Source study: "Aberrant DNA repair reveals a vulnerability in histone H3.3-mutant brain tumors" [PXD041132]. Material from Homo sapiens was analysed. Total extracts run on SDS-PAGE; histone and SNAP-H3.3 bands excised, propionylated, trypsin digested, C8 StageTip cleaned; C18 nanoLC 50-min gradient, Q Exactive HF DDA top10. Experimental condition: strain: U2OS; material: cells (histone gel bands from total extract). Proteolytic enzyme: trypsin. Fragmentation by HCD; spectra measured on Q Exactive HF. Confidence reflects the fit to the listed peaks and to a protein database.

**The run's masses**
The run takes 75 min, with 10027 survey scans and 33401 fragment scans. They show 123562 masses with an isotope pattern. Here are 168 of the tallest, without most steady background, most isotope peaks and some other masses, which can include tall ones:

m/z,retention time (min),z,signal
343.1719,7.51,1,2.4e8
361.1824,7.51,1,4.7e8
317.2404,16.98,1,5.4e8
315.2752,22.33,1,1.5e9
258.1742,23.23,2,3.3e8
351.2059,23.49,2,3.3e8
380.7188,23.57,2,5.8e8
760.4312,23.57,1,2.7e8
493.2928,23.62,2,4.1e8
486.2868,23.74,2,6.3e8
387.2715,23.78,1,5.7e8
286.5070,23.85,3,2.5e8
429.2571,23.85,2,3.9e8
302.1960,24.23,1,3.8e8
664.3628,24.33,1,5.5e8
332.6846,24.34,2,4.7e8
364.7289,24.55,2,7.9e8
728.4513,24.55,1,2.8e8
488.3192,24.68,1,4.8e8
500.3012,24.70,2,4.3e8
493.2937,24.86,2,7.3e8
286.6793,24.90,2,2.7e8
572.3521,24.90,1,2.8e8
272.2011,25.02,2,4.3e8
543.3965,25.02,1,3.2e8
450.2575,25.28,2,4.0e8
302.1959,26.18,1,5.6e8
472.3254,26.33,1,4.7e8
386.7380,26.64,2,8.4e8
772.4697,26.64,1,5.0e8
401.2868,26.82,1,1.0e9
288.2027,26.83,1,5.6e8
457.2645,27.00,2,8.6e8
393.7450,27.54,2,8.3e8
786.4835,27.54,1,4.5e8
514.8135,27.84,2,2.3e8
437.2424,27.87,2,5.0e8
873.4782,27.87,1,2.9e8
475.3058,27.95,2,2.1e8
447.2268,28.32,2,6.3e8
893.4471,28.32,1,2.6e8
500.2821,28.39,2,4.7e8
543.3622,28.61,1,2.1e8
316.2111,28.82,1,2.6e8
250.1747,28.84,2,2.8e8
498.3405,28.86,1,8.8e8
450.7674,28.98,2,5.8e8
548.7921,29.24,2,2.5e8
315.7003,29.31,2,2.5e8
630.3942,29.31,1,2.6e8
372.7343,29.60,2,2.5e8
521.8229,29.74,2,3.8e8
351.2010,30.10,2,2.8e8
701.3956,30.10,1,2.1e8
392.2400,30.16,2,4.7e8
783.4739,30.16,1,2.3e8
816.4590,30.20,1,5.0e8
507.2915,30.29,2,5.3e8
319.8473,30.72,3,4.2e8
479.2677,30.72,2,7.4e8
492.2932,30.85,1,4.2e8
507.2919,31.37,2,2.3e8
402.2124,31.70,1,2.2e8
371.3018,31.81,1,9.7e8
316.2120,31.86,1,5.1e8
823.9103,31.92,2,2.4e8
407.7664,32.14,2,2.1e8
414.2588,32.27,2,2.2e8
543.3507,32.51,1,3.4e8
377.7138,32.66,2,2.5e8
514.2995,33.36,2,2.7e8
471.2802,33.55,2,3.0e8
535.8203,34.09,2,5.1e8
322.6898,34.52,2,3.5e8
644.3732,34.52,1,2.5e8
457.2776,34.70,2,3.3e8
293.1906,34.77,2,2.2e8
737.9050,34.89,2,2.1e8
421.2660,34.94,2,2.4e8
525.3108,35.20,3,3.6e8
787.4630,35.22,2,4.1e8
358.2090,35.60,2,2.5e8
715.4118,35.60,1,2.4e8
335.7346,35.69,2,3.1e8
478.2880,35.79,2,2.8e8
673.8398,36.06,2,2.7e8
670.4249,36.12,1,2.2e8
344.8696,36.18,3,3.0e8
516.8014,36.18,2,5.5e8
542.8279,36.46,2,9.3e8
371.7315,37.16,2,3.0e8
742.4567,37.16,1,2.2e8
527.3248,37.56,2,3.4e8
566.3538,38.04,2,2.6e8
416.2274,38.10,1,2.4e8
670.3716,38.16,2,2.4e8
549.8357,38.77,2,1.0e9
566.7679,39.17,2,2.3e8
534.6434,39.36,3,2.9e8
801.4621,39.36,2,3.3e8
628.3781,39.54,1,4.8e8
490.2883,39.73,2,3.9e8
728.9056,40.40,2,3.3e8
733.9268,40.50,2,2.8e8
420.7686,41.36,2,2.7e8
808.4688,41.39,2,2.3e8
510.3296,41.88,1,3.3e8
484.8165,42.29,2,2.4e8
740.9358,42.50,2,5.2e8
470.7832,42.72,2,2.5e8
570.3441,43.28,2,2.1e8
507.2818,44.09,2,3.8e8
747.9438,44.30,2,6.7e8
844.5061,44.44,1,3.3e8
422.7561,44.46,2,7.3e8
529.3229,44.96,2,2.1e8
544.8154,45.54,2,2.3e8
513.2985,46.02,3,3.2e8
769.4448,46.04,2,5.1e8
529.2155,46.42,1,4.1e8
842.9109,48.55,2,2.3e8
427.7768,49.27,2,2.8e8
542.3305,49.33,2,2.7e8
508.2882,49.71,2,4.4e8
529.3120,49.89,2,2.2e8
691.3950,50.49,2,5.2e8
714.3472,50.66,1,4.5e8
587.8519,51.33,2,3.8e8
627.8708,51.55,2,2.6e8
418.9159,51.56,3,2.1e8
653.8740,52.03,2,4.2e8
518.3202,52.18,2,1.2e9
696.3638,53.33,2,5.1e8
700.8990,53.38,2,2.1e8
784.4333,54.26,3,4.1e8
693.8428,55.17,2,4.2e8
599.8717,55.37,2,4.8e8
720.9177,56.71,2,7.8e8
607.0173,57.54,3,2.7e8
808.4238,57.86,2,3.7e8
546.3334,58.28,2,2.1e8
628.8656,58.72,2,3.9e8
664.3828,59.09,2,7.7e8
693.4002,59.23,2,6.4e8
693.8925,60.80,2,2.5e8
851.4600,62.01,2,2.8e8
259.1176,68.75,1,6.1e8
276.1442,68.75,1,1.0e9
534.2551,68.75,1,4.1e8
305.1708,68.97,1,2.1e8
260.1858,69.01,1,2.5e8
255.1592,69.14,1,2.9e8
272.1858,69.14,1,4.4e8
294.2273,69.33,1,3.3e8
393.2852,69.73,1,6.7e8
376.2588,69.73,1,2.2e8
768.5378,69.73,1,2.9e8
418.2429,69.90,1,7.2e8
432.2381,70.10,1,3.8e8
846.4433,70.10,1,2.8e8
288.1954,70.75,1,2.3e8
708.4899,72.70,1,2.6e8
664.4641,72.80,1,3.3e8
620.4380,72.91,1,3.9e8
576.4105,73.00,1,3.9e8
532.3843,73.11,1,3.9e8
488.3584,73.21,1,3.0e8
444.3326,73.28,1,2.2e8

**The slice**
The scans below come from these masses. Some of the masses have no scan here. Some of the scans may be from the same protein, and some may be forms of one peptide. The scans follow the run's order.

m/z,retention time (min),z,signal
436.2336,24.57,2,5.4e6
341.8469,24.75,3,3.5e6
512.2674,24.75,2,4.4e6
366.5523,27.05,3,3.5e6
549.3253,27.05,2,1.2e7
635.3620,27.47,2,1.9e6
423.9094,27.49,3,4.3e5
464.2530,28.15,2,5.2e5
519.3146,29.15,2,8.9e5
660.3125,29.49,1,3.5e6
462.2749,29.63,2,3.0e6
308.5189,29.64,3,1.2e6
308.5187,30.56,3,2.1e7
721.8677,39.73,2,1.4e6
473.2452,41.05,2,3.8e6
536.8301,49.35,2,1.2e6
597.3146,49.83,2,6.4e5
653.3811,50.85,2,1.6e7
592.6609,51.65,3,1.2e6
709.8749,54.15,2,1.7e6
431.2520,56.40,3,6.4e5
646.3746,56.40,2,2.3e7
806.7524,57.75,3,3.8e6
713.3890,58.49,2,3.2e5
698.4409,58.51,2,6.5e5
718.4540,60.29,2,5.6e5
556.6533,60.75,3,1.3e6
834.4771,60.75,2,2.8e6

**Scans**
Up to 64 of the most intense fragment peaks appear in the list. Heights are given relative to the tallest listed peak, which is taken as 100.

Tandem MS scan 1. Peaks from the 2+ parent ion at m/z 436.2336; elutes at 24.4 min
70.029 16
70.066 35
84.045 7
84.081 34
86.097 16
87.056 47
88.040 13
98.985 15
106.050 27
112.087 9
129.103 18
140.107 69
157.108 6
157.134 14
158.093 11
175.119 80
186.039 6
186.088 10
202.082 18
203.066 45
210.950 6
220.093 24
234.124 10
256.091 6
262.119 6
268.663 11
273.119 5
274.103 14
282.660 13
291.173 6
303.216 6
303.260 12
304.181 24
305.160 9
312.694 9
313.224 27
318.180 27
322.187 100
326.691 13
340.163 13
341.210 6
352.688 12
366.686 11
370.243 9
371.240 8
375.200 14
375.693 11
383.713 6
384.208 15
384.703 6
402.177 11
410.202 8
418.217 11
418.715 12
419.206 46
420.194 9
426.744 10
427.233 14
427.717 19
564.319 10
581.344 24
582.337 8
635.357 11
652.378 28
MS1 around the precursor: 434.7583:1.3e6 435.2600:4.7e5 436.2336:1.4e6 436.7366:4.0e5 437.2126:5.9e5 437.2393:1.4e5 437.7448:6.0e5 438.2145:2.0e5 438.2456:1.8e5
Ion assignments: y(1) = 106.05; y(2) = 220.09; b(2) = 313.22; b(3) = 370.24; b(5) = 581.34; b(5)^2 = 291.17; b(6) = 652.38; b(6)^2 = 326.69; b(7)^2 = 383.71; y(1)-18 = 88.04; y(2)-18 = 202.08; y(2)-17 = 203.07; y(3)-18 = 273.12; y(3)-17 = 274.10; b(5)-17 = 564.32; b(5)-17^2 = 282.66; b(6)-17 = 635.36; b(6)-17^2 = 318.18; b(7)-17^2 = 375.20; precursor-18^2 = 427.23; precursor-17^2 = 427.72; int. GPNA = 340.16; imm(P) = 70.07; imm(K-17) = 84.08; imm(N) = 87.06
Shortlist:
  KK[+56.0262]GPNANS - 80%
  K[+56.0262]KGPNANS - 10%
These differ only in where the modification sits.
Protein: Ubiquitin-like FUBI-ribosomal protein eS30 fusion protein (FAU, P62861)

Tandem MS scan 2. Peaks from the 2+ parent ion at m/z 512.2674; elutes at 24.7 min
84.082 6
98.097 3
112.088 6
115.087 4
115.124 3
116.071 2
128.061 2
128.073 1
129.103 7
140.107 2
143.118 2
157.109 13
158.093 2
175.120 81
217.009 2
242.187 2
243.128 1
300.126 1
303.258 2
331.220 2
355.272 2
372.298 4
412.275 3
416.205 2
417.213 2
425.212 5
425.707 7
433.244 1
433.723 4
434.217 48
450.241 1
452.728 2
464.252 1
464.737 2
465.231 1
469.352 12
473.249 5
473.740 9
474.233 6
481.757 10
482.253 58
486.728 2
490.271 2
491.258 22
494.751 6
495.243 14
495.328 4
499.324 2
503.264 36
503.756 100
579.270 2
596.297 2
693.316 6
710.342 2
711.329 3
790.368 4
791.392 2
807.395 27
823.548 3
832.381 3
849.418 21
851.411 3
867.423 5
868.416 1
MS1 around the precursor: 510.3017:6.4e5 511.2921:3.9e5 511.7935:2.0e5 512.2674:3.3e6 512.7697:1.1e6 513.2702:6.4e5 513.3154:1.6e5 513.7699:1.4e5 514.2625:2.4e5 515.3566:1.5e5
Ion assignments: y(1) = 175.12; y(2) = 331.22; y(6) = 867.42; y(6)^2 = 434.22; b(3) = 416.21; b(4) = 579.27; b(5) = 693.32; b(6) = 849.42; b(6)^2 = 425.21; y(1)-18 = 157.11; y(1)-17 = 158.09; y(6)-17^2 = 425.71; b(6)-17 = 832.38; precursor-18^2 = 503.26; precursor-17^2 = 503.76; imm(R-17) = 112.09
Shortlist:
  RMQYNRR - 90%
Protein: Ubiquitin-like FUBI-ribosomal protein eS30 fusion protein (FAU, P62861)

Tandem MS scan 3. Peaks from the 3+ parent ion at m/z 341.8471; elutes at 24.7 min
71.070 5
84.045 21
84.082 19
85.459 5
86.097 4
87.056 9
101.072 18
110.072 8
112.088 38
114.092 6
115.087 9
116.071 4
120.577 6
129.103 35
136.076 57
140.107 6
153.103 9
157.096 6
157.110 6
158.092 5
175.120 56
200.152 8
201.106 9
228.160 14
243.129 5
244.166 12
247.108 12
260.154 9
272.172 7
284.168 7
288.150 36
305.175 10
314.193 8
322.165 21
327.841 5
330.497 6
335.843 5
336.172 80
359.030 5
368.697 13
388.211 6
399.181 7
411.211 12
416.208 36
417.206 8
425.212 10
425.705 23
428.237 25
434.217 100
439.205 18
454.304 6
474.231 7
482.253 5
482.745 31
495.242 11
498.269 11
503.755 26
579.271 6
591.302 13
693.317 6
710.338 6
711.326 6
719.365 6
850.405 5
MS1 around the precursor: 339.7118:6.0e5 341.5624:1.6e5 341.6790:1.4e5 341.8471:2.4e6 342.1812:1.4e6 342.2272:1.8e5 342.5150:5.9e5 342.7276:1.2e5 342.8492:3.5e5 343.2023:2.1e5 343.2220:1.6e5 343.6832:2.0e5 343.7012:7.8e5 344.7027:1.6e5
Same neutral mass as scan 2, in a different charge state and at about the same time. Recurring here: scan 2's b(3), b(4), b(5), b(6)^2, y(1) and y(6)^2.
Ion assignments: y(1) = 175.12; y(5)^2 = 368.70; y(6)^2 = 434.22; b(2) = 288.15; b(3) = 416.21; b(4) = 579.27; b(5) = 693.32; b(6)^2 = 425.21; y(1)-18 = 157.11; y(1)-17 = 158.09; y(2)-17 = 314.19; y(3)-17 = 428.24; y(4)-17 = 591.30; y(5)-17 = 719.37; y(6)-17 = 850.41; y(6)-17^2 = 425.71; b(3)-17 = 399.18; a(2) = 260.15; a(3) = 388.21; precursor-18^3 = 335.84; precursor-17^3 = 336.17; imm(Q-17) = 84.05; imm(N) = 87.06; imm(Q) = 101.07; imm(R-17) = 112.09; imm(Y) = 136.08
Shortlist:
  RMQYNRR - 99%
Protein: Ubiquitin-like FUBI-ribosomal protein eS30 fusion protein (FAU, P62861)

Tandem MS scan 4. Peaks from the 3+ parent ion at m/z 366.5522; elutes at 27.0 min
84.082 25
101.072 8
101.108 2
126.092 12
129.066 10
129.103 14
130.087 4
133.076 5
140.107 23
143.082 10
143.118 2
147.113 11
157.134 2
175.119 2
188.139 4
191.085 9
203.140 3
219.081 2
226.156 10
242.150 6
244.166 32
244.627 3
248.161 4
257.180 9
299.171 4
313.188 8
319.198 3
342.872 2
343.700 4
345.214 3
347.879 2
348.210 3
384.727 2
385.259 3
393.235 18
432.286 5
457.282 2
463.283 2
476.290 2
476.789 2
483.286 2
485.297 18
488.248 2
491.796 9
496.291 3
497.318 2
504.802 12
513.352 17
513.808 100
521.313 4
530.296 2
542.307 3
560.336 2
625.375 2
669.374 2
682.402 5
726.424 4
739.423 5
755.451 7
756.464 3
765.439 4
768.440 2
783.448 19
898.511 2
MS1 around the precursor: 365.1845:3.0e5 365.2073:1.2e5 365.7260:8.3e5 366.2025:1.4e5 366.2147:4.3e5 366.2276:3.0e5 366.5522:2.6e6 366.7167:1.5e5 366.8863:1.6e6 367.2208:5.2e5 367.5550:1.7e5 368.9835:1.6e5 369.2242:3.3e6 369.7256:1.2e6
Ion assignments: y(1) = 147.11; y(2) = 244.17; y(3) = 345.21; y(5) = 530.30; y(6)^2 = 343.70; y(7)^2 = 393.24; y(8)^2 = 485.30; y(9)^2 = 513.81; y(9)^3 = 342.87; b(2) = 129.07; b(3) = 313.19; b(6) = 625.38; y(1)-18 = 129.10; y(1)-17 = 130.09; y(2)-18 = 226.16; y(6)-17 = 669.37; y(7)-17 = 768.44; y(8)-18^2 = 476.29; y(9)-18^2 = 504.80; a(2) = 101.07; int. GK[+56.0262] = 242.15; int. GK[+56.0262]VR = 497.32; imm(K-17) = 84.08; imm(K) = 101.11; y(8)-18^2 M+1 = 476.79
Shortlist:
  AGK[+56.0262]VRGQTPK - 90%
Protein: Ubiquitin-like FUBI-ribosomal protein eS30 fusion protein (FAU, P62861)

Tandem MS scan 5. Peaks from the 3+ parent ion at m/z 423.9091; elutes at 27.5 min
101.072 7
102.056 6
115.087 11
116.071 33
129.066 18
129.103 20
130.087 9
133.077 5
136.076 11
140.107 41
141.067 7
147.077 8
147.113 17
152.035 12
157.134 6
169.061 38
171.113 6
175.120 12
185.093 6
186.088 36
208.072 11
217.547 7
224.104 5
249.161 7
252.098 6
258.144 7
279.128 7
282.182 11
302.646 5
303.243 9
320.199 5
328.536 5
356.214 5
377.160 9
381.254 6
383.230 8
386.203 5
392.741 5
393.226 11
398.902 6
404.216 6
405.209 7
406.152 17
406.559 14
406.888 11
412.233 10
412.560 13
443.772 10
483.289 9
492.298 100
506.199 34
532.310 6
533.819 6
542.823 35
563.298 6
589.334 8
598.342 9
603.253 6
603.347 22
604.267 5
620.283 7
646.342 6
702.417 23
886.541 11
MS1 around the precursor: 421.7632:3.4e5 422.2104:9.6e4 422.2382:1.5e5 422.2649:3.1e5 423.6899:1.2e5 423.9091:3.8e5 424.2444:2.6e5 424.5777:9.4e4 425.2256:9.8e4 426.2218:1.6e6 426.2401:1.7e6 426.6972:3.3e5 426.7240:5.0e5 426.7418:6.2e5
Ion assignments: y(1) = 147.11; y(3) = 404.22; y(4) = 532.31; y(5) = 603.35; y(6) = 702.42; y(7) = 886.54; y(7)^2 = 443.77; y(8)^2 = 492.30; y(8)^3 = 328.54; y(9)^2 = 542.82; b(2) = 186.09; y(1)-18 = 129.10; y(1)-17 = 130.09; y(2)-18 = 258.14; y(3)-18 = 386.20; y(8)-18^2 = 483.29; y(9)-18^2 = 533.82; y(10)-17^2 = 598.34; b(2)-17 = 169.06; int. VA = 171.11; int. PK[+56.0262] = 282.18; int. PK[+56.0262]V = 381.25; int. TPK[+56.0262] = 383.23; imm(Q) = 101.07; imm(E) = 102.06
Shortlist:
  GQTPK[+56.0262]VAKQEK - 90%
Protein: Ubiquitin-like FUBI-ribosomal protein eS30 fusion protein (FAU, P62861)

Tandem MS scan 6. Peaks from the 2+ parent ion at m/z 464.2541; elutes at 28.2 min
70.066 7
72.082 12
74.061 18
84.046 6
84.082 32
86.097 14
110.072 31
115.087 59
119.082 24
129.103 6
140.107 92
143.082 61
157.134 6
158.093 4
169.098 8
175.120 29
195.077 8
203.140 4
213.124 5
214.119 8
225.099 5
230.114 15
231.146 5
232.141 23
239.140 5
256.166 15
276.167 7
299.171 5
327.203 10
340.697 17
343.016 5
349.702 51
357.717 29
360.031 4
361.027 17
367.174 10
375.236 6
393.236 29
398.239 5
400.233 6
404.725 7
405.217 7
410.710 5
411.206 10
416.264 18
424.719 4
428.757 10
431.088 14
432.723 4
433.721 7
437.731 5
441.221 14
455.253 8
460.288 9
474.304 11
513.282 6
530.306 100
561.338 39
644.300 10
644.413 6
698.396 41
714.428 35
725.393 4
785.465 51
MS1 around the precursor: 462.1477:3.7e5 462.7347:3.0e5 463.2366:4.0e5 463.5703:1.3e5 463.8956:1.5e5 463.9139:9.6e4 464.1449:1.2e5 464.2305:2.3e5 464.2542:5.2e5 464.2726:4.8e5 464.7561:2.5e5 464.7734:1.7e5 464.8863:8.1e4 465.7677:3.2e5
Ion assignments: y(1) = 175.12; y(3) = 375.24; y(4) = 474.30; y(5) = 561.34; y(6) = 698.40; y(6)^2 = 349.70; b(2) = 230.11; b(3) = 367.17; y(1)-17 = 158.09; y(6)-18^2 = 340.70; y(7)-18^2 = 404.73; y(7)-17^2 = 405.22; a(1) = 74.06; precursor-18^2 = 455.25; imm(V) = 72.08; imm(Q-17) = 84.05; imm(L/I) = 86.10; imm(H) = 110.07
Shortlist:
  TQHSVLSR - 98%
Protein: Syntaxin-2 (STX2, P32856)

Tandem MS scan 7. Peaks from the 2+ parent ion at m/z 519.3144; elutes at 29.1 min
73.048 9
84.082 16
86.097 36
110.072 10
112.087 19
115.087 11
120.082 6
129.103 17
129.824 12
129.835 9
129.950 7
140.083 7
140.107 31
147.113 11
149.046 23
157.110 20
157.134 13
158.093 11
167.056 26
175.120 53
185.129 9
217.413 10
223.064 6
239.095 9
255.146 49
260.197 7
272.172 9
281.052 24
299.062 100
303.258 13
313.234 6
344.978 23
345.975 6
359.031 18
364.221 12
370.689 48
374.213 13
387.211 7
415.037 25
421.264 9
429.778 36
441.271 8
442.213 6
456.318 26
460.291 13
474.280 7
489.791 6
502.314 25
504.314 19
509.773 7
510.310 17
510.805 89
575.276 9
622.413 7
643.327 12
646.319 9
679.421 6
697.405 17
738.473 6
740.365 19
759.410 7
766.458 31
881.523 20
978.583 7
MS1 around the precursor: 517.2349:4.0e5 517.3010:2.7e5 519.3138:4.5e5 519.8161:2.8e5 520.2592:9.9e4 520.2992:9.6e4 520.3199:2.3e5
Ion assignments: y(1) = 175.12; y(2) = 272.17; y(6) = 697.41; y(7) = 881.52; y(7)^2 = 441.27; b(4) = 622.41; b(5) = 679.42; b(6) = 766.46; y(1)-18 = 157.11; y(1)-17 = 158.09; y(2)-17 = 255.15; a(2) = 313.23; precursor-18^2 = 510.31; precursor-17^2 = 510.81; imm(R-17) = 112.09
Shortlist:
  RK[+56.0262]PK[+56.0262]GSPR - 90%
Protein: Chromodomain-helicase-DNA-binding protein 4 (CHD4, Q14839)

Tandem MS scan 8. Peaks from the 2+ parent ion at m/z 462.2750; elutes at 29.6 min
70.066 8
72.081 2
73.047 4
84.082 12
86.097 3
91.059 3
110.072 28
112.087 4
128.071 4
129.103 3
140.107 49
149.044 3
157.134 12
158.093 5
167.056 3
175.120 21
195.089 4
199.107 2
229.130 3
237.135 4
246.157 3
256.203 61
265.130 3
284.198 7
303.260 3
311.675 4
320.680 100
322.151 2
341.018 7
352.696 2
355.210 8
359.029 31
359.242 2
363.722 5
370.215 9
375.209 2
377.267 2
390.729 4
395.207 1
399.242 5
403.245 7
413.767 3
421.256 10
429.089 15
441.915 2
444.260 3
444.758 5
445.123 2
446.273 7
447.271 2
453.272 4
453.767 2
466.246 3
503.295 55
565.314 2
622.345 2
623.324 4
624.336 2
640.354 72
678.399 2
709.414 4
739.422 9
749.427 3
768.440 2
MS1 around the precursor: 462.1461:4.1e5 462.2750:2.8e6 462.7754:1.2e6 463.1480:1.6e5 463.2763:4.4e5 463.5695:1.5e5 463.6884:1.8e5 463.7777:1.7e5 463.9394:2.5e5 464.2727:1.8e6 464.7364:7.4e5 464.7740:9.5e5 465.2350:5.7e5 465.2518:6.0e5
Ion assignments: y(1) = 175.12; y(2) = 246.16; y(3) = 359.24; y(4) = 446.27; y(5) = 503.30; y(6) = 640.35; y(6)^2 = 320.68; y(7) = 739.42; y(7)^2 = 370.22; b(2) = 284.20; b(3) = 421.26; b(5) = 565.31; b(6) = 678.40; b(7) = 749.43; y(1)-17 = 158.09; y(2)-17 = 229.13; y(6)-18 = 622.35; y(6)-17 = 623.32; y(6)-18^2 = 311.68; b(3)-18 = 403.25; a(1) = 157.13; a(2) = 256.20; precursor-18^2 = 453.27; precursor-17^2 = 453.77; int. HG = 195.09; int. VH = 237.14; int. HGSL = 395.21; imm(V) = 72.08; imm(L/I) = 86.10; imm(H) = 110.07; imm(R-17) = 112.09
Shortlist:
  K[+56.0262]VHGSLAR - 85%
Protein: Ubiquitin-like FUBI-ribosomal protein eS30 fusion protein (FAU, P62861)

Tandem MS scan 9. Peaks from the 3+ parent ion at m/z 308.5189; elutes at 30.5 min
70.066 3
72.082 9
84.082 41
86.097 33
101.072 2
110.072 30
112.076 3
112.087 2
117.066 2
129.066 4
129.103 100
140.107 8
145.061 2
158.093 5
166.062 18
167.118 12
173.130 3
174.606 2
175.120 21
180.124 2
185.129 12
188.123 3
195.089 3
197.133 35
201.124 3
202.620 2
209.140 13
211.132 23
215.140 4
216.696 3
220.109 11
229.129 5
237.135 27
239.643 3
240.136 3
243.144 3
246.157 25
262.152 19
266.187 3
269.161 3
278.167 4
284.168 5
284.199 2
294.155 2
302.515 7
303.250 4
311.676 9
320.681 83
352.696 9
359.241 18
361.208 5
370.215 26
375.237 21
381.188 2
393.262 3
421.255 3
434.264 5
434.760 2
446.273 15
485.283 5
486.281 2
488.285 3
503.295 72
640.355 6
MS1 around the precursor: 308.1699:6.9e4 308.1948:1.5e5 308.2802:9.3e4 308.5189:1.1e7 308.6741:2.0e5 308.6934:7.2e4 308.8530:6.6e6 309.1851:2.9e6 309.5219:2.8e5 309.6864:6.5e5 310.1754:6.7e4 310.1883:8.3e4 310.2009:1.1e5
The same neutral mass as scan 8, in a different charge state. A modification may sit on another residue here, which would move the fragments between the two sites. The peaks in common include scan 8's y(1), y(2), y(3), y(4), y(5), y(6), y(6)^2 and y(7)^2.
Ion assignments: y(1) = 175.12; y(2) = 246.16; y(3) = 359.24; y(3)^2 = 180.12; y(4) = 446.27; y(5) = 503.30; y(6) = 640.36; y(6)^2 = 320.68; y(7)^2 = 370.22; b(1) = 185.13; b(2) = 284.20; b(3) = 421.26; b(3)^2 = 211.13; b(4)^2 = 239.64; y(1)-17 = 158.09; y(2)-17 = 229.13; y(5)-18 = 485.28; y(5)-18^2 = 243.14; y(6)-18^2 = 311.68; y(7)-18^2 = 361.21; b(2)-18 = 266.19; b(3)-17^2 = 202.62; a(3) = 393.26; precursor-18^3 = 302.52; int. GS-28 = 117.07; int. GS = 145.06; int. SL-28 = 173.13; int. HG = 195.09; int. SL = 201.12; int. VH-28 = 209.14; int. VH = 237.14; int. VHG = 294.16; int. VHGS = 381.19; imm(V) = 72.08; imm(K-17) = 84.08; imm(L/I) = 86.10; imm(H) = 110.07; imm(R-17) = 112.09
Shortlist:
  [+56.0262]-KVHGSLAR - 80%
  K[+56.0262]VHGSLAR - 10%
These differ only in where the modification sits.
Protein: Ubiquitin-like FUBI-ribosomal protein eS30 fusion protein (FAU, P62861)

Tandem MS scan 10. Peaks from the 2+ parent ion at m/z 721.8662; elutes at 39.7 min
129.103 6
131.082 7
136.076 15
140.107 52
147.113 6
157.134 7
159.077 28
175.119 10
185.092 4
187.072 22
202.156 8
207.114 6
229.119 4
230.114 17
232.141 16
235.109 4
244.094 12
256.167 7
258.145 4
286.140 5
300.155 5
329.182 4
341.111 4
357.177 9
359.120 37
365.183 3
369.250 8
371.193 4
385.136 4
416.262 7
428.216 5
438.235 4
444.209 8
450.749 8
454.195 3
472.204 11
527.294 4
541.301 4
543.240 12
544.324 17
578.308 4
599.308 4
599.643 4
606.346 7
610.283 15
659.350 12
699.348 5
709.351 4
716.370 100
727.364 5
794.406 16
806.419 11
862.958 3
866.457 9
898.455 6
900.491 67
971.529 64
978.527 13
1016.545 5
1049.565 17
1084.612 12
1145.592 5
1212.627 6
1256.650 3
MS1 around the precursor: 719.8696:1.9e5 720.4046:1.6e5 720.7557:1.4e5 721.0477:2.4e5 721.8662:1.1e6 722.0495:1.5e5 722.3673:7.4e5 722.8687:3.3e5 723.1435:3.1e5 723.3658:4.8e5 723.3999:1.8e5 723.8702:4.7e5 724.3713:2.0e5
Ion assignments: y(1) = 175.12; y(2) = 232.14; y(3) = 416.26; y(4) = 544.32; y(5) = 659.35; y(6) = 716.37; y(7) = 900.49; y(7)^2 = 450.75; y(8) = 971.53; y(9) = 1084.61; y(11) = 1256.65; b(2) = 187.07; b(3) = 244.09; b(4) = 359.12; b(5) = 472.20; b(6) = 543.24; b(7) = 727.36; y(4)-17 = 527.29; y(6)-17 = 699.35; b(4)-18 = 341.11; b(5)-18 = 454.20; b(7)-18 = 709.35; a(2) = 159.08; a(5) = 444.21; int. DL = 229.12; int. AK[+56.0262] = 256.17; int. GDL = 286.14; int. DLA = 300.16; int. K[+56.0262]GD = 357.18; int. LAK[+56.0262] = 369.25; int. DQK[+56.0262] = 428.22
Shortlist:
  DAGDLAK[+56.0262]GDQK[+56.0262]GR - 90%
Protein: Exosome RNA helicase MTR4 (MTREX, P42285)

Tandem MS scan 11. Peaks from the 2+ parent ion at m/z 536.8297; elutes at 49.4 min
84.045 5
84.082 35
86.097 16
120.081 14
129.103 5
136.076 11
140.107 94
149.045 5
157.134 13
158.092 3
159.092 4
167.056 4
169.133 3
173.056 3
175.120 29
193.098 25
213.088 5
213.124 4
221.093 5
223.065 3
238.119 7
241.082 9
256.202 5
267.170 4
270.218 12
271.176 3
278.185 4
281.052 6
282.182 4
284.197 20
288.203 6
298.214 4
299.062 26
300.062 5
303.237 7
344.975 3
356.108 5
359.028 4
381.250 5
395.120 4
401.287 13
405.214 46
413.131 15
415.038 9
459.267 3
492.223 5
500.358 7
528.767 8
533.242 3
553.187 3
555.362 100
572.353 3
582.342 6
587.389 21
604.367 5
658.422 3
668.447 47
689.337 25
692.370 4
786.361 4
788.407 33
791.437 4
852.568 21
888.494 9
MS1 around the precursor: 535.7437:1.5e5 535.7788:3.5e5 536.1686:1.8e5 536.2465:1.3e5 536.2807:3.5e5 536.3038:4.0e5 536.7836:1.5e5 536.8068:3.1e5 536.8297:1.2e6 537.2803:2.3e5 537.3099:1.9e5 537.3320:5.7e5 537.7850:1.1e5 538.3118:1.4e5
Ion assignments: y(1) = 175.12; y(4) = 555.36; y(4)^2 = 278.19; y(5) = 668.45; y(6) = 852.57; b(2) = 221.09; b(3) = 405.21; y(1)-17 = 158.09; a(2) = 193.10; int. PK[+56.0262]V = 381.25; imm(L/I) = 86.10; imm(Y) = 136.08
Shortlist:
  GYK[+56.0262]LPK[+56.0262]VR - 90%
Protein: Proteasome subunit beta type-7 (PSMB7, Q99436)

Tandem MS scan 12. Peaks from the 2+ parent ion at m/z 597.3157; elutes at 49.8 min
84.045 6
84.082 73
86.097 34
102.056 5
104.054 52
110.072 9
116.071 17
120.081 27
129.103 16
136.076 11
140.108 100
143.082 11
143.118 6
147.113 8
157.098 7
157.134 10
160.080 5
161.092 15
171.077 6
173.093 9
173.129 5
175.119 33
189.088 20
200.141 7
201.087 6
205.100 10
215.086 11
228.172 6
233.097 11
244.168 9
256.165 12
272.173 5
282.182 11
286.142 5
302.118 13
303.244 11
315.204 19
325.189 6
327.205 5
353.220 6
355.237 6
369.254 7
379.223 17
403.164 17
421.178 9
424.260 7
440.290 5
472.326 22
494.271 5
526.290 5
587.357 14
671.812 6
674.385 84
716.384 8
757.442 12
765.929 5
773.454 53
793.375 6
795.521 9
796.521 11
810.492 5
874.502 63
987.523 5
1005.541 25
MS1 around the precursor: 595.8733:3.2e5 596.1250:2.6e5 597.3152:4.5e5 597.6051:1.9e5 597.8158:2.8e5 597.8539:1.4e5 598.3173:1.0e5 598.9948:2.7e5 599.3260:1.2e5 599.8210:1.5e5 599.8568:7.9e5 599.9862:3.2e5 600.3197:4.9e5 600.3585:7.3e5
Ion assignments: y(1) = 175.12; y(4) = 472.33; y(5) = 587.36; y(6) = 674.39; y(7) = 773.45; y(8) = 874.50; y(9) = 1005.54; b(2) = 189.09; b(4) = 421.18; y(9)-18^2 = 494.27; b(2)-18 = 171.08; b(3)-18 = 302.12; b(4)-18 = 403.16; a(2) = 161.09; int. TM-28 = 205.10; int. TM-18 = 215.09; int. TM = 233.10; imm(L/I) = 86.10; imm(M) = 104.05
Shortlist:
  STMTVSDAILR - 99%
Protein: Sorting nexin-11 (SNX11, Q9Y5W9)

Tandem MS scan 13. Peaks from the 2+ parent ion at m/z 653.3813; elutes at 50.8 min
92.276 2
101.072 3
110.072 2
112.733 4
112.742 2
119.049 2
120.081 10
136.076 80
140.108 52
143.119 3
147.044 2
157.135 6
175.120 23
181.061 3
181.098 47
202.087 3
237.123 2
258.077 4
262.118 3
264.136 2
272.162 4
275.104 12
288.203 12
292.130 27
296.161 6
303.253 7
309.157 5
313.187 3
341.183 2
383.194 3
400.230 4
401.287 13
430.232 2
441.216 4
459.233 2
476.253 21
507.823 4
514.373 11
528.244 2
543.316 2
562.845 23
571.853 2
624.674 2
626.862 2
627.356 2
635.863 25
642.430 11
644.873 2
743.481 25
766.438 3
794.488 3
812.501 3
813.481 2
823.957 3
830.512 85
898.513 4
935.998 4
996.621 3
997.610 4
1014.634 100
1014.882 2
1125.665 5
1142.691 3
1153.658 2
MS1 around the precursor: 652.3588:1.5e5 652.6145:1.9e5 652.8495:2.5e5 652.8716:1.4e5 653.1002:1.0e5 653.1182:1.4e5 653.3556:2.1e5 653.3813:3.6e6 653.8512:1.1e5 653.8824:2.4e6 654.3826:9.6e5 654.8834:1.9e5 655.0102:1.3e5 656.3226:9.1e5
Ion assignments: y(1) = 175.12; y(2) = 288.20; y(3) = 401.29; y(4) = 514.37; y(5) = 642.43; y(6) = 743.48; y(7) = 830.51; y(8) = 1014.63; y(8)^2 = 507.82; y(9) = 1142.69; y(9)^2 = 571.85; b(2) = 292.13; b(3) = 476.25; y(7)-18 = 812.50; y(7)-17 = 813.48; y(8)-18 = 996.62; y(8)-17 = 997.61; y(9)-17 = 1125.67; y(9)-18^2 = 562.85; b(2)-17 = 275.10; a(2) = 264.14; precursor-17^2 = 644.87; int. K[+56.0262]S = 272.16; int. QK[+56.0262] = 313.19; int. STQL = 430.23; imm(Q) = 101.07; imm(Y) = 136.08
Shortlist:
  YQK[+56.0262]STQLLLR - 90%
Protein: Histone H3.Y (H3Y1, P0DPK2) (or a close relative)

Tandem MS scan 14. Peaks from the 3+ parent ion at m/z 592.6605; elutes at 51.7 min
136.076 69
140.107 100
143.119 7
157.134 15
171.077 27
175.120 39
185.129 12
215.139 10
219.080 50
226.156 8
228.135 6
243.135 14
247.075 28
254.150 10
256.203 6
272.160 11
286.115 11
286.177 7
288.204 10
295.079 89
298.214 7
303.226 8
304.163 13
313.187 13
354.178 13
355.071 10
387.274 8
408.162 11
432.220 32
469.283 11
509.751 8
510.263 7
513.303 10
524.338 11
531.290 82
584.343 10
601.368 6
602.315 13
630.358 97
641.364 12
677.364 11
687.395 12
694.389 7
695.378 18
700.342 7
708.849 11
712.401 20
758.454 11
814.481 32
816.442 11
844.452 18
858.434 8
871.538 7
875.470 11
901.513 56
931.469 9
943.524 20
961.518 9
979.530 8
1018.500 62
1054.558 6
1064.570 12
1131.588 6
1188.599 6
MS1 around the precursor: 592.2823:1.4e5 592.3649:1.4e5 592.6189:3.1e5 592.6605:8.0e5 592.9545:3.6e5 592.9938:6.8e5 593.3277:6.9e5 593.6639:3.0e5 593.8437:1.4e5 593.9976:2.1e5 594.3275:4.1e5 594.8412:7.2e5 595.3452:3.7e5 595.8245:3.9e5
Ion assignments: y(1) = 175.12; y(2) = 304.16; y(3) = 432.22; y(4) = 531.29; y(5) = 630.36; y(6) = 814.48; y(7) = 901.51; y(8) = 1064.57; b(1) = 185.13; b(2) = 286.18; b(4) = 513.30; b(5) = 584.34; b(6) = 641.36; b(7) = 712.40; b(8) = 875.47; b(7)-18 = 694.39; b(7)-17 = 695.38; b(8)-17 = 858.43; a(1) = 157.13; int. TL = 215.14; int. LN = 228.14; int. SK[+56.0262]-18 = 254.15; int. SK[+56.0262] = 272.16; imm(Y) = 136.08
Shortlist:
  [+56.0262]-KTLNAGAYSK[+56.0262]VVQER - 75%
  K[+56.0262]TLNAGAYSK[+56.0262]VVQER - 10%
These differ only in where the modification sits.
Protein: Palmitoyl-protein thioesterase 1 (PPT1, P50897)

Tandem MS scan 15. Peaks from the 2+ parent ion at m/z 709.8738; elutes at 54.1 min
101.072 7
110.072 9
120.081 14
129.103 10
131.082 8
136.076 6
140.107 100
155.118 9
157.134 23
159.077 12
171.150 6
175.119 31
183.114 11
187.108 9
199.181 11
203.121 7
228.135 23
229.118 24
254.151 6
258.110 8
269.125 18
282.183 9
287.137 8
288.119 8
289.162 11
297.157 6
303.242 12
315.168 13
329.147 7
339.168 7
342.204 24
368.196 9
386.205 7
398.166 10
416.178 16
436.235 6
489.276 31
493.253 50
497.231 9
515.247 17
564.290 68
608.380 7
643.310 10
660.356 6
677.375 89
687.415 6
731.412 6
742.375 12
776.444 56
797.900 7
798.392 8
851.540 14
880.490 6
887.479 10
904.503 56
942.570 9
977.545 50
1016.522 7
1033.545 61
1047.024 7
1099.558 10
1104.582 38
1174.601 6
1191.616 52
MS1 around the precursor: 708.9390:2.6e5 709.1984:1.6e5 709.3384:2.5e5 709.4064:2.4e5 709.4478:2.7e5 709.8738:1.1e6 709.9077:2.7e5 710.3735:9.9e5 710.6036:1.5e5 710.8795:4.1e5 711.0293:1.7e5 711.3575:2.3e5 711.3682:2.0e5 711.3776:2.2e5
Ion assignments: y(1) = 175.12; y(2) = 289.16; y(3) = 436.24; y(4) = 493.25; y(5) = 564.29; y(6) = 677.38; y(7) = 776.44; y(8) = 904.50; y(9) = 1033.55; y(10) = 1104.58; y(11) = 1191.62; b(3) = 228.14; b(4) = 315.17; b(5) = 386.21; b(6) = 515.25; b(7) = 643.31; b(8) = 742.38; y(8)-17 = 887.48; y(9)-17 = 1016.52; b(4)-18 = 297.16; b(5)-18 = 368.20; a(2) = 101.07; int. SA-28 = 131.08; int. SA = 159.08; int. VS = 187.11; int. EQ = 258.11; int. SAE = 288.12; int. AEQ = 329.15; int. SAEQ = 416.18; imm(F) = 120.08
Shortlist:
  GAVSAEQVIAGFNR - 99%
Protein: Prefoldin subunit 2 (PFDN2, Q9UHV9)

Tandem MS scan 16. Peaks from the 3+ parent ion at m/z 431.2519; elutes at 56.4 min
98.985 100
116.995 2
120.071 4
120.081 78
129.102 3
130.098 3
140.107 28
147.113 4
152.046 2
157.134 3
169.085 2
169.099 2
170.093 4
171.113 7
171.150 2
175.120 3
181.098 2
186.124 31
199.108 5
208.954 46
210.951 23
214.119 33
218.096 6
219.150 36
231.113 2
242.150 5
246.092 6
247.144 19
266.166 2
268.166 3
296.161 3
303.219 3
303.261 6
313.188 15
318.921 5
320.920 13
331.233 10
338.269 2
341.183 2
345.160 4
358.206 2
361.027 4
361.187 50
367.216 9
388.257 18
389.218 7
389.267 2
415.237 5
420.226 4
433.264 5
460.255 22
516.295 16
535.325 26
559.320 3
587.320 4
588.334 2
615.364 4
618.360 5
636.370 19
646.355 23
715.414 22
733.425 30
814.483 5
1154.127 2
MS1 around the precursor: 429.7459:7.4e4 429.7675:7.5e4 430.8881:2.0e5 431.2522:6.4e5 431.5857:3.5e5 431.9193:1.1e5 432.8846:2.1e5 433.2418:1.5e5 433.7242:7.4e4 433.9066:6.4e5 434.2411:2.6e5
Ion assignments: y(1) = 147.11; y(2) = 331.23; y(3) = 388.26; y(4) = 535.33; y(4)^2 = 268.17; y(5) = 636.37; y(6) = 733.43; y(6)^2 = 367.22; b(2) = 247.14; b(3) = 361.19; b(4) = 460.26; b(5) = 559.32; y(1)-18 = 129.10; y(5)-18 = 618.36; y(6)-18 = 715.41; y(6)-18^2 = 358.21; y(7)-18 = 814.48; a(2) = 219.15; int. PT-28 = 171.11; int. PT-18 = 181.10; int. VN-28 = 186.12; int. PT = 199.11; int. VN = 214.12; int. GK[+56.0262] = 242.15; int. VNV = 313.19; int. FGK[+56.0262] = 389.22; int. PTFGK[+56.0262] = 587.32; imm(F) = 120.08
Shortlist:
  FVNVVPTFGK[+56.0262]K - 90%
Protein: Ubiquitin-like FUBI-ribosomal protein eS30 fusion protein (FAU, P62861)

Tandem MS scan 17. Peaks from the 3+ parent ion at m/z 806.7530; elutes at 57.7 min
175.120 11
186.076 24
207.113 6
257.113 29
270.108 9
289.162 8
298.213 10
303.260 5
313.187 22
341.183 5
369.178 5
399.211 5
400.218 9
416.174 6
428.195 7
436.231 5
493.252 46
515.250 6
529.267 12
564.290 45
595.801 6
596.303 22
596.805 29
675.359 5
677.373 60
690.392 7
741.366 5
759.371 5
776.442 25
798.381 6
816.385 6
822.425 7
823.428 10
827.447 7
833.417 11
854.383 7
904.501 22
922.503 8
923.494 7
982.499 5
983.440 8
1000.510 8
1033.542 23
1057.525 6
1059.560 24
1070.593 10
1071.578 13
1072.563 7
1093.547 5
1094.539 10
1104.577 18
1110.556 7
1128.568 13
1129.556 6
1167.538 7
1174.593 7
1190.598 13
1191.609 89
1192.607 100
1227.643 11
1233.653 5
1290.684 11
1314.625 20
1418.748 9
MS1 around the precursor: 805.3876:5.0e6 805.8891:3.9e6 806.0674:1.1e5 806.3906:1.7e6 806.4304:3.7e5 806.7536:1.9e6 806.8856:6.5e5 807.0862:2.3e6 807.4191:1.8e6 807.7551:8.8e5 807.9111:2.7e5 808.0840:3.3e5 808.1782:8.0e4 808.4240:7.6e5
Compared with scan 15, this peptide measures about 999.50 Da heavier. Shared peaks include scan 15's y(4), y(5), y(6), y(7), y(8), y(9), y(10) and y(11). Moved by the same mass: scan 15's b(3) to 1227.64 (b(14) here).
Ion assignments: y(1) = 175.12; y(2) = 289.16; y(3) = 436.23; y(4) = 493.25; y(5) = 564.29; y(6) = 677.37; y(7) = 776.44; y(8) = 904.50; y(9) = 1033.54; y(10) = 1104.58; y(11) = 1191.61; y(11)^2 = 596.30; y(12) = 1290.68; y(14) = 1418.75; b(3) = 313.19; b(4) = 400.22; b(9) = 759.37; b(10) = 816.39; b(11) = 1000.51; b(12) = 1057.53; b(12)^2 = 529.27; b(13) = 1128.57; b(14) = 1227.64; y(11)-17 = 1174.59; b(10)-18 = 798.38; b(11)-18 = 982.50; b(13)-18 = 1110.56; y(11)^2 M+1 = 596.81; y(11) M+1 = 1192.61
Shortlist:
  AGK[+56.0262]SSGSGAGK[+56.0262]GAVSAEQVIAGFNR - 85%
Protein: Prefoldin subunit 2 (PFDN2, Q9UHV9)

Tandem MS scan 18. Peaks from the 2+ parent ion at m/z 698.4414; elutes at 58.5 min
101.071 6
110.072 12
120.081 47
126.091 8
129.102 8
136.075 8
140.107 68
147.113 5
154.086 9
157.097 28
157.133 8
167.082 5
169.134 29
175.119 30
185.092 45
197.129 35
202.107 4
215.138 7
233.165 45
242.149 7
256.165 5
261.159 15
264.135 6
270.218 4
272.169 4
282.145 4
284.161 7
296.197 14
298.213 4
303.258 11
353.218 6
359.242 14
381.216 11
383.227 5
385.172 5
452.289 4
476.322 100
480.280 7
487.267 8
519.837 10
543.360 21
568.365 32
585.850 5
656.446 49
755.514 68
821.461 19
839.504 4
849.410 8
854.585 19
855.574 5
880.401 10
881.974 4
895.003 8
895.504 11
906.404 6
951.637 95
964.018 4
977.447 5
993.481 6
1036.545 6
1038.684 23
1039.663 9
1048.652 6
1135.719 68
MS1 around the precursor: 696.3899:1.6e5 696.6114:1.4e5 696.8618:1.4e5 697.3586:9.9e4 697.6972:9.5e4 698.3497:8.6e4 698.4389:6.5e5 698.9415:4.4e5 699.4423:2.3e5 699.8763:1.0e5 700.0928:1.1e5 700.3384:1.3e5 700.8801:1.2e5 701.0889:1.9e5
Ion assignments: y(1) = 175.12; y(2) = 359.24; y(3) = 543.36; y(4) = 656.45; y(5) = 755.51; y(6) = 854.59; y(7) = 951.64; y(7)^2 = 476.32; y(8)^2 = 519.84; y(9) = 1135.72; y(9)^2 = 568.37; b(2) = 261.16; a(2) = 233.17; int. PS-28 = 157.10; int. PS-18 = 167.08; int. PV-28 = 169.13; int. PS = 185.09; int. PV = 197.13; int. PSP-18 = 264.14; int. IK[+56.0262]-28 = 270.22; int. PSP = 282.15; int. SPV = 284.16; int. PVV = 296.20; int. IK[+56.0262] = 298.21; int. PSPV = 381.22; int. SPVV = 383.23; int. PSPVV = 480.28; imm(F) = 120.08
Shortlist:
  FLPSPVVIK[+56.0262]K[+56.0262]R - 90%
Protein: Cullin-3 (CUL3, Q13618)

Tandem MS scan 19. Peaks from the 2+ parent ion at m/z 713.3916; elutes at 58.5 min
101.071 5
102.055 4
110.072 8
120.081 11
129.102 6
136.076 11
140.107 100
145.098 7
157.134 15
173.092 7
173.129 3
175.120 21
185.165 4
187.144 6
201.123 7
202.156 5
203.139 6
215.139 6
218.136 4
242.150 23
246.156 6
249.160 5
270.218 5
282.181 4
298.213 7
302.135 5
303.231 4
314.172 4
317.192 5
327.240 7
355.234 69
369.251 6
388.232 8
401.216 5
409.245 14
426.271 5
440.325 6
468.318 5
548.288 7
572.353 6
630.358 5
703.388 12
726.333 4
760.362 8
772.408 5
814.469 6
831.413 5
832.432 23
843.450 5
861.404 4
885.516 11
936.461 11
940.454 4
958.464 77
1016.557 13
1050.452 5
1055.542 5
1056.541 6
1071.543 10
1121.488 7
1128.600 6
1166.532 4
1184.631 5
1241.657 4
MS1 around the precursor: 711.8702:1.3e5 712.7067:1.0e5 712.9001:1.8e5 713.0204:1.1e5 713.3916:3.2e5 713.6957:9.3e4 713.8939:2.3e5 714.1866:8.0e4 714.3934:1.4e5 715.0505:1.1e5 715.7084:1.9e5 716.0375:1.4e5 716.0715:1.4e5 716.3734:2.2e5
Ion assignments: y(1) = 175.12; y(4) = 548.29; y(6) = 760.36; y(7) = 861.40; y(8) = 958.46; y(9) = 1071.54; y(10) = 1184.63; y(11) = 1241.66; b(2) = 242.15; b(3) = 355.23; b(4) = 468.32; y(8)-18 = 940.45; a(1) = 157.13; a(3) = 327.24; a(4) = 440.33; int. LPTP = 409.25; imm(E) = 102.06; imm(F) = 120.08
Shortlist:
  K[+56.0262]GLLPTPDEFPR - 90%
Protein: pre-mRNA 3' end processing protein WDR33 (WDR33, Q9C0J8)

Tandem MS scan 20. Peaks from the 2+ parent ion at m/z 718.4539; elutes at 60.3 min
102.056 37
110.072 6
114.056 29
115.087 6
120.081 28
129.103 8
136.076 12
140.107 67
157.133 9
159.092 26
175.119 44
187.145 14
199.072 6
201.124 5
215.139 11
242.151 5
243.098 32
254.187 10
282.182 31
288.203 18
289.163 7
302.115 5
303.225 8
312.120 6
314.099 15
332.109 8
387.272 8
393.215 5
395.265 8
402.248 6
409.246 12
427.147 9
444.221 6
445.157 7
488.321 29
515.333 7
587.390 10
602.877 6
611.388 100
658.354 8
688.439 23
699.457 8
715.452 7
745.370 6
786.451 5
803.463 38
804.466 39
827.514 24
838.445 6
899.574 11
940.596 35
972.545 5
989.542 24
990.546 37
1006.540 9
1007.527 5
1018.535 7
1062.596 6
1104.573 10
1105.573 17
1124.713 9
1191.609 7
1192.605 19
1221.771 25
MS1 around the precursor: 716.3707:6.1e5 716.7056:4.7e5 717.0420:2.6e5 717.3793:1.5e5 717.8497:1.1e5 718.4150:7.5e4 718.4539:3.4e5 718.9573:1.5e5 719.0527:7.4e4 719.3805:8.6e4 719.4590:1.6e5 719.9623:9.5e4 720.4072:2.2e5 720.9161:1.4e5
Ion assignments: y(1) = 175.12; y(2) = 289.16; y(3) = 402.25; y(4) = 515.33; y(5) = 699.46; y(6) = 827.51; y(7) = 940.60; y(8) = 1124.71; y(9) = 1221.77; y(9)^2 = 611.39; b(2) = 215.14; y(9)-17^2 = 602.88; a(2) = 187.15; int. PK[+56.0262]I = 395.27
Shortlist:
  LTPK[+56.0262]IQK[+56.0262]LLNR - 90%
Protein: UPF0711 protein C18orf21 (C18orf21, Q32NC0)

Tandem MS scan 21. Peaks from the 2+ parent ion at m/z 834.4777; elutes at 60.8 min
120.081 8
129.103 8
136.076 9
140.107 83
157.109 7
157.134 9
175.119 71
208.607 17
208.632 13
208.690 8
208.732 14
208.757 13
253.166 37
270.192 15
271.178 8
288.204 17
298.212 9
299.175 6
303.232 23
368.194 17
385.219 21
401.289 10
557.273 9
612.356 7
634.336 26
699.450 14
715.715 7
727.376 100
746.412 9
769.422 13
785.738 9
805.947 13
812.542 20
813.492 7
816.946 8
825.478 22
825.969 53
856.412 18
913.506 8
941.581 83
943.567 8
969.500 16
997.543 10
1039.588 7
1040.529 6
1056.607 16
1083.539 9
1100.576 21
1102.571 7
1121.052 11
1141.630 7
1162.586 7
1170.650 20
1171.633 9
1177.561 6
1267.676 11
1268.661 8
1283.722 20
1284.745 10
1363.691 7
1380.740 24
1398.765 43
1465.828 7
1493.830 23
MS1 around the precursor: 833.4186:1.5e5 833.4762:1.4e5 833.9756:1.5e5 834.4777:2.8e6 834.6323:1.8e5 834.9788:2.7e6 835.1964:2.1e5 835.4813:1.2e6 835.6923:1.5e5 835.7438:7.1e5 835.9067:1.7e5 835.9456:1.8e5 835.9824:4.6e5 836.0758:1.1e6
Ion assignments: y(1) = 175.12; y(2) = 288.20; y(3) = 401.29; y(5) = 699.45; y(6) = 812.54; y(7) = 941.58; y(8) = 1056.61; y(9) = 1170.65; y(10) = 1283.72; y(11) = 1398.77; b(2) = 270.19; b(3) = 385.22; b(5) = 612.36; b(6) = 727.38; b(7) = 856.41; b(8) = 969.50; b(9) = 1083.54; b(10) = 1267.68; b(10)^2 = 634.34; b(11) = 1380.74; b(12) = 1493.83; y(1)-18 = 157.11; y(2)-17 = 271.18; y(8)-17 = 1039.59; y(12)-17^2 = 769.42; b(2)-17 = 253.17; b(3)-17 = 368.19; precursor-18^2 = 825.48; precursor-17^2 = 825.97; int. K[+56.0262]L = 298.21
Shortlist:
  IRDLNDEINK[+56.0262]LLR - 90%
Protein: Pre-mRNA-splicing factor ISY1 homolog (ISY1, Q9ULR0)

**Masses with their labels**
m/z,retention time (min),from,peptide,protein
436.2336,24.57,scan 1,KK[+56.0262]GPNANS (site uncertain),FAU
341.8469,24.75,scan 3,RMQYNRR,FAU
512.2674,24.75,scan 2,RMQYNRR,FAU
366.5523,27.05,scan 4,AGK[+56.0262]VRGQTPK,FAU
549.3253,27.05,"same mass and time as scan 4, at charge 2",AGK[+56.0262]VRGQTPK,FAU
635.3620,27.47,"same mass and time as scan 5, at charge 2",GQTPK[+56.0262]VAKQEK,FAU
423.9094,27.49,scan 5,GQTPK[+56.0262]VAKQEK,FAU
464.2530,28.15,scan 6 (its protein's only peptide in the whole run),TQHSVLSR,STX2 (rests on one peptide)
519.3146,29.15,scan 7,RK[+56.0262]PK[+56.0262]GSPR,CHD4
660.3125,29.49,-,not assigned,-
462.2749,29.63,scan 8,K[+56.0262]VHGSLAR,FAU
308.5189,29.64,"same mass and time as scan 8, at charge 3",K[+56.0262]VHGSLAR,FAU
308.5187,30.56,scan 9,[+56.0262]-KVHGSLAR (site uncertain),FAU
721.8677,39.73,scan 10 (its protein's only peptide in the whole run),DAGDLAK[+56.0262]GDQK[+56.0262]GR,MTREX (rests on one peptide)
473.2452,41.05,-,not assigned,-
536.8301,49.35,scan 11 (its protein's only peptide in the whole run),GYK[+56.0262]LPK[+56.0262]VR,PSMB7 (rests on one peptide)
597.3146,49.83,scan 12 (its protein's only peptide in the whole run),STMTVSDAILR,SNX11 (rests on one peptide)
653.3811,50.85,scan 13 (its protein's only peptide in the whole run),YQK[+56.0262]STQLLLR,H3Y1 (or a close relative) (rests on one peptide)
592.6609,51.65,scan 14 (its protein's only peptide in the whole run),[+56.0262]-KTLNAGAYSK[+56.0262]VVQER (site uncertain),PPT1 (rests on one peptide)
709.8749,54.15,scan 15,GAVSAEQVIAGFNR,PFDN2
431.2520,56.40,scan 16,FVNVVPTFGK[+56.0262]K,FAU
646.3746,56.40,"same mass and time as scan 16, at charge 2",FVNVVPTFGK[+56.0262]K,FAU
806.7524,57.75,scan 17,AGK[+56.0262]SSGSGAGK[+56.0262]GAVSAEQVIAGFNR,PFDN2
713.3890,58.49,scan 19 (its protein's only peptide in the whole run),K[+56.0262]GLLPTPDEFPR,WDR33 (rests on one peptide)
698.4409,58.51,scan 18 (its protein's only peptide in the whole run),FLPSPVVIK[+56.0262]K[+56.0262]R,CUL3 (rests on one peptide)
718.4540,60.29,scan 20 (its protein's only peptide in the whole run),LTPK[+56.0262]IQK[+56.0262]LLNR,C18orf21 (rests on one peptide)
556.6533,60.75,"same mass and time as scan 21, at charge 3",IRDLNDEINK[+56.0262]LLR,ISY1
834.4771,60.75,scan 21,IRDLNDEINK[+56.0262]LLR,ISY1

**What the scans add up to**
- Scans 1, 2, 3, 4, 5, 8, 9 and 16: 6 peptides of Ubiquitin-like FUBI-ribosomal protein eS30 fusion protein (FAU, P62861). These scans cover residues 75-98 and 109-133 of its 133 residues.
- Scans 15 and 17: 2 peptides of Prefoldin subunit 2 (PFDN2, Q9UHV9). These scans cover residues 8-32 of its 154 residues.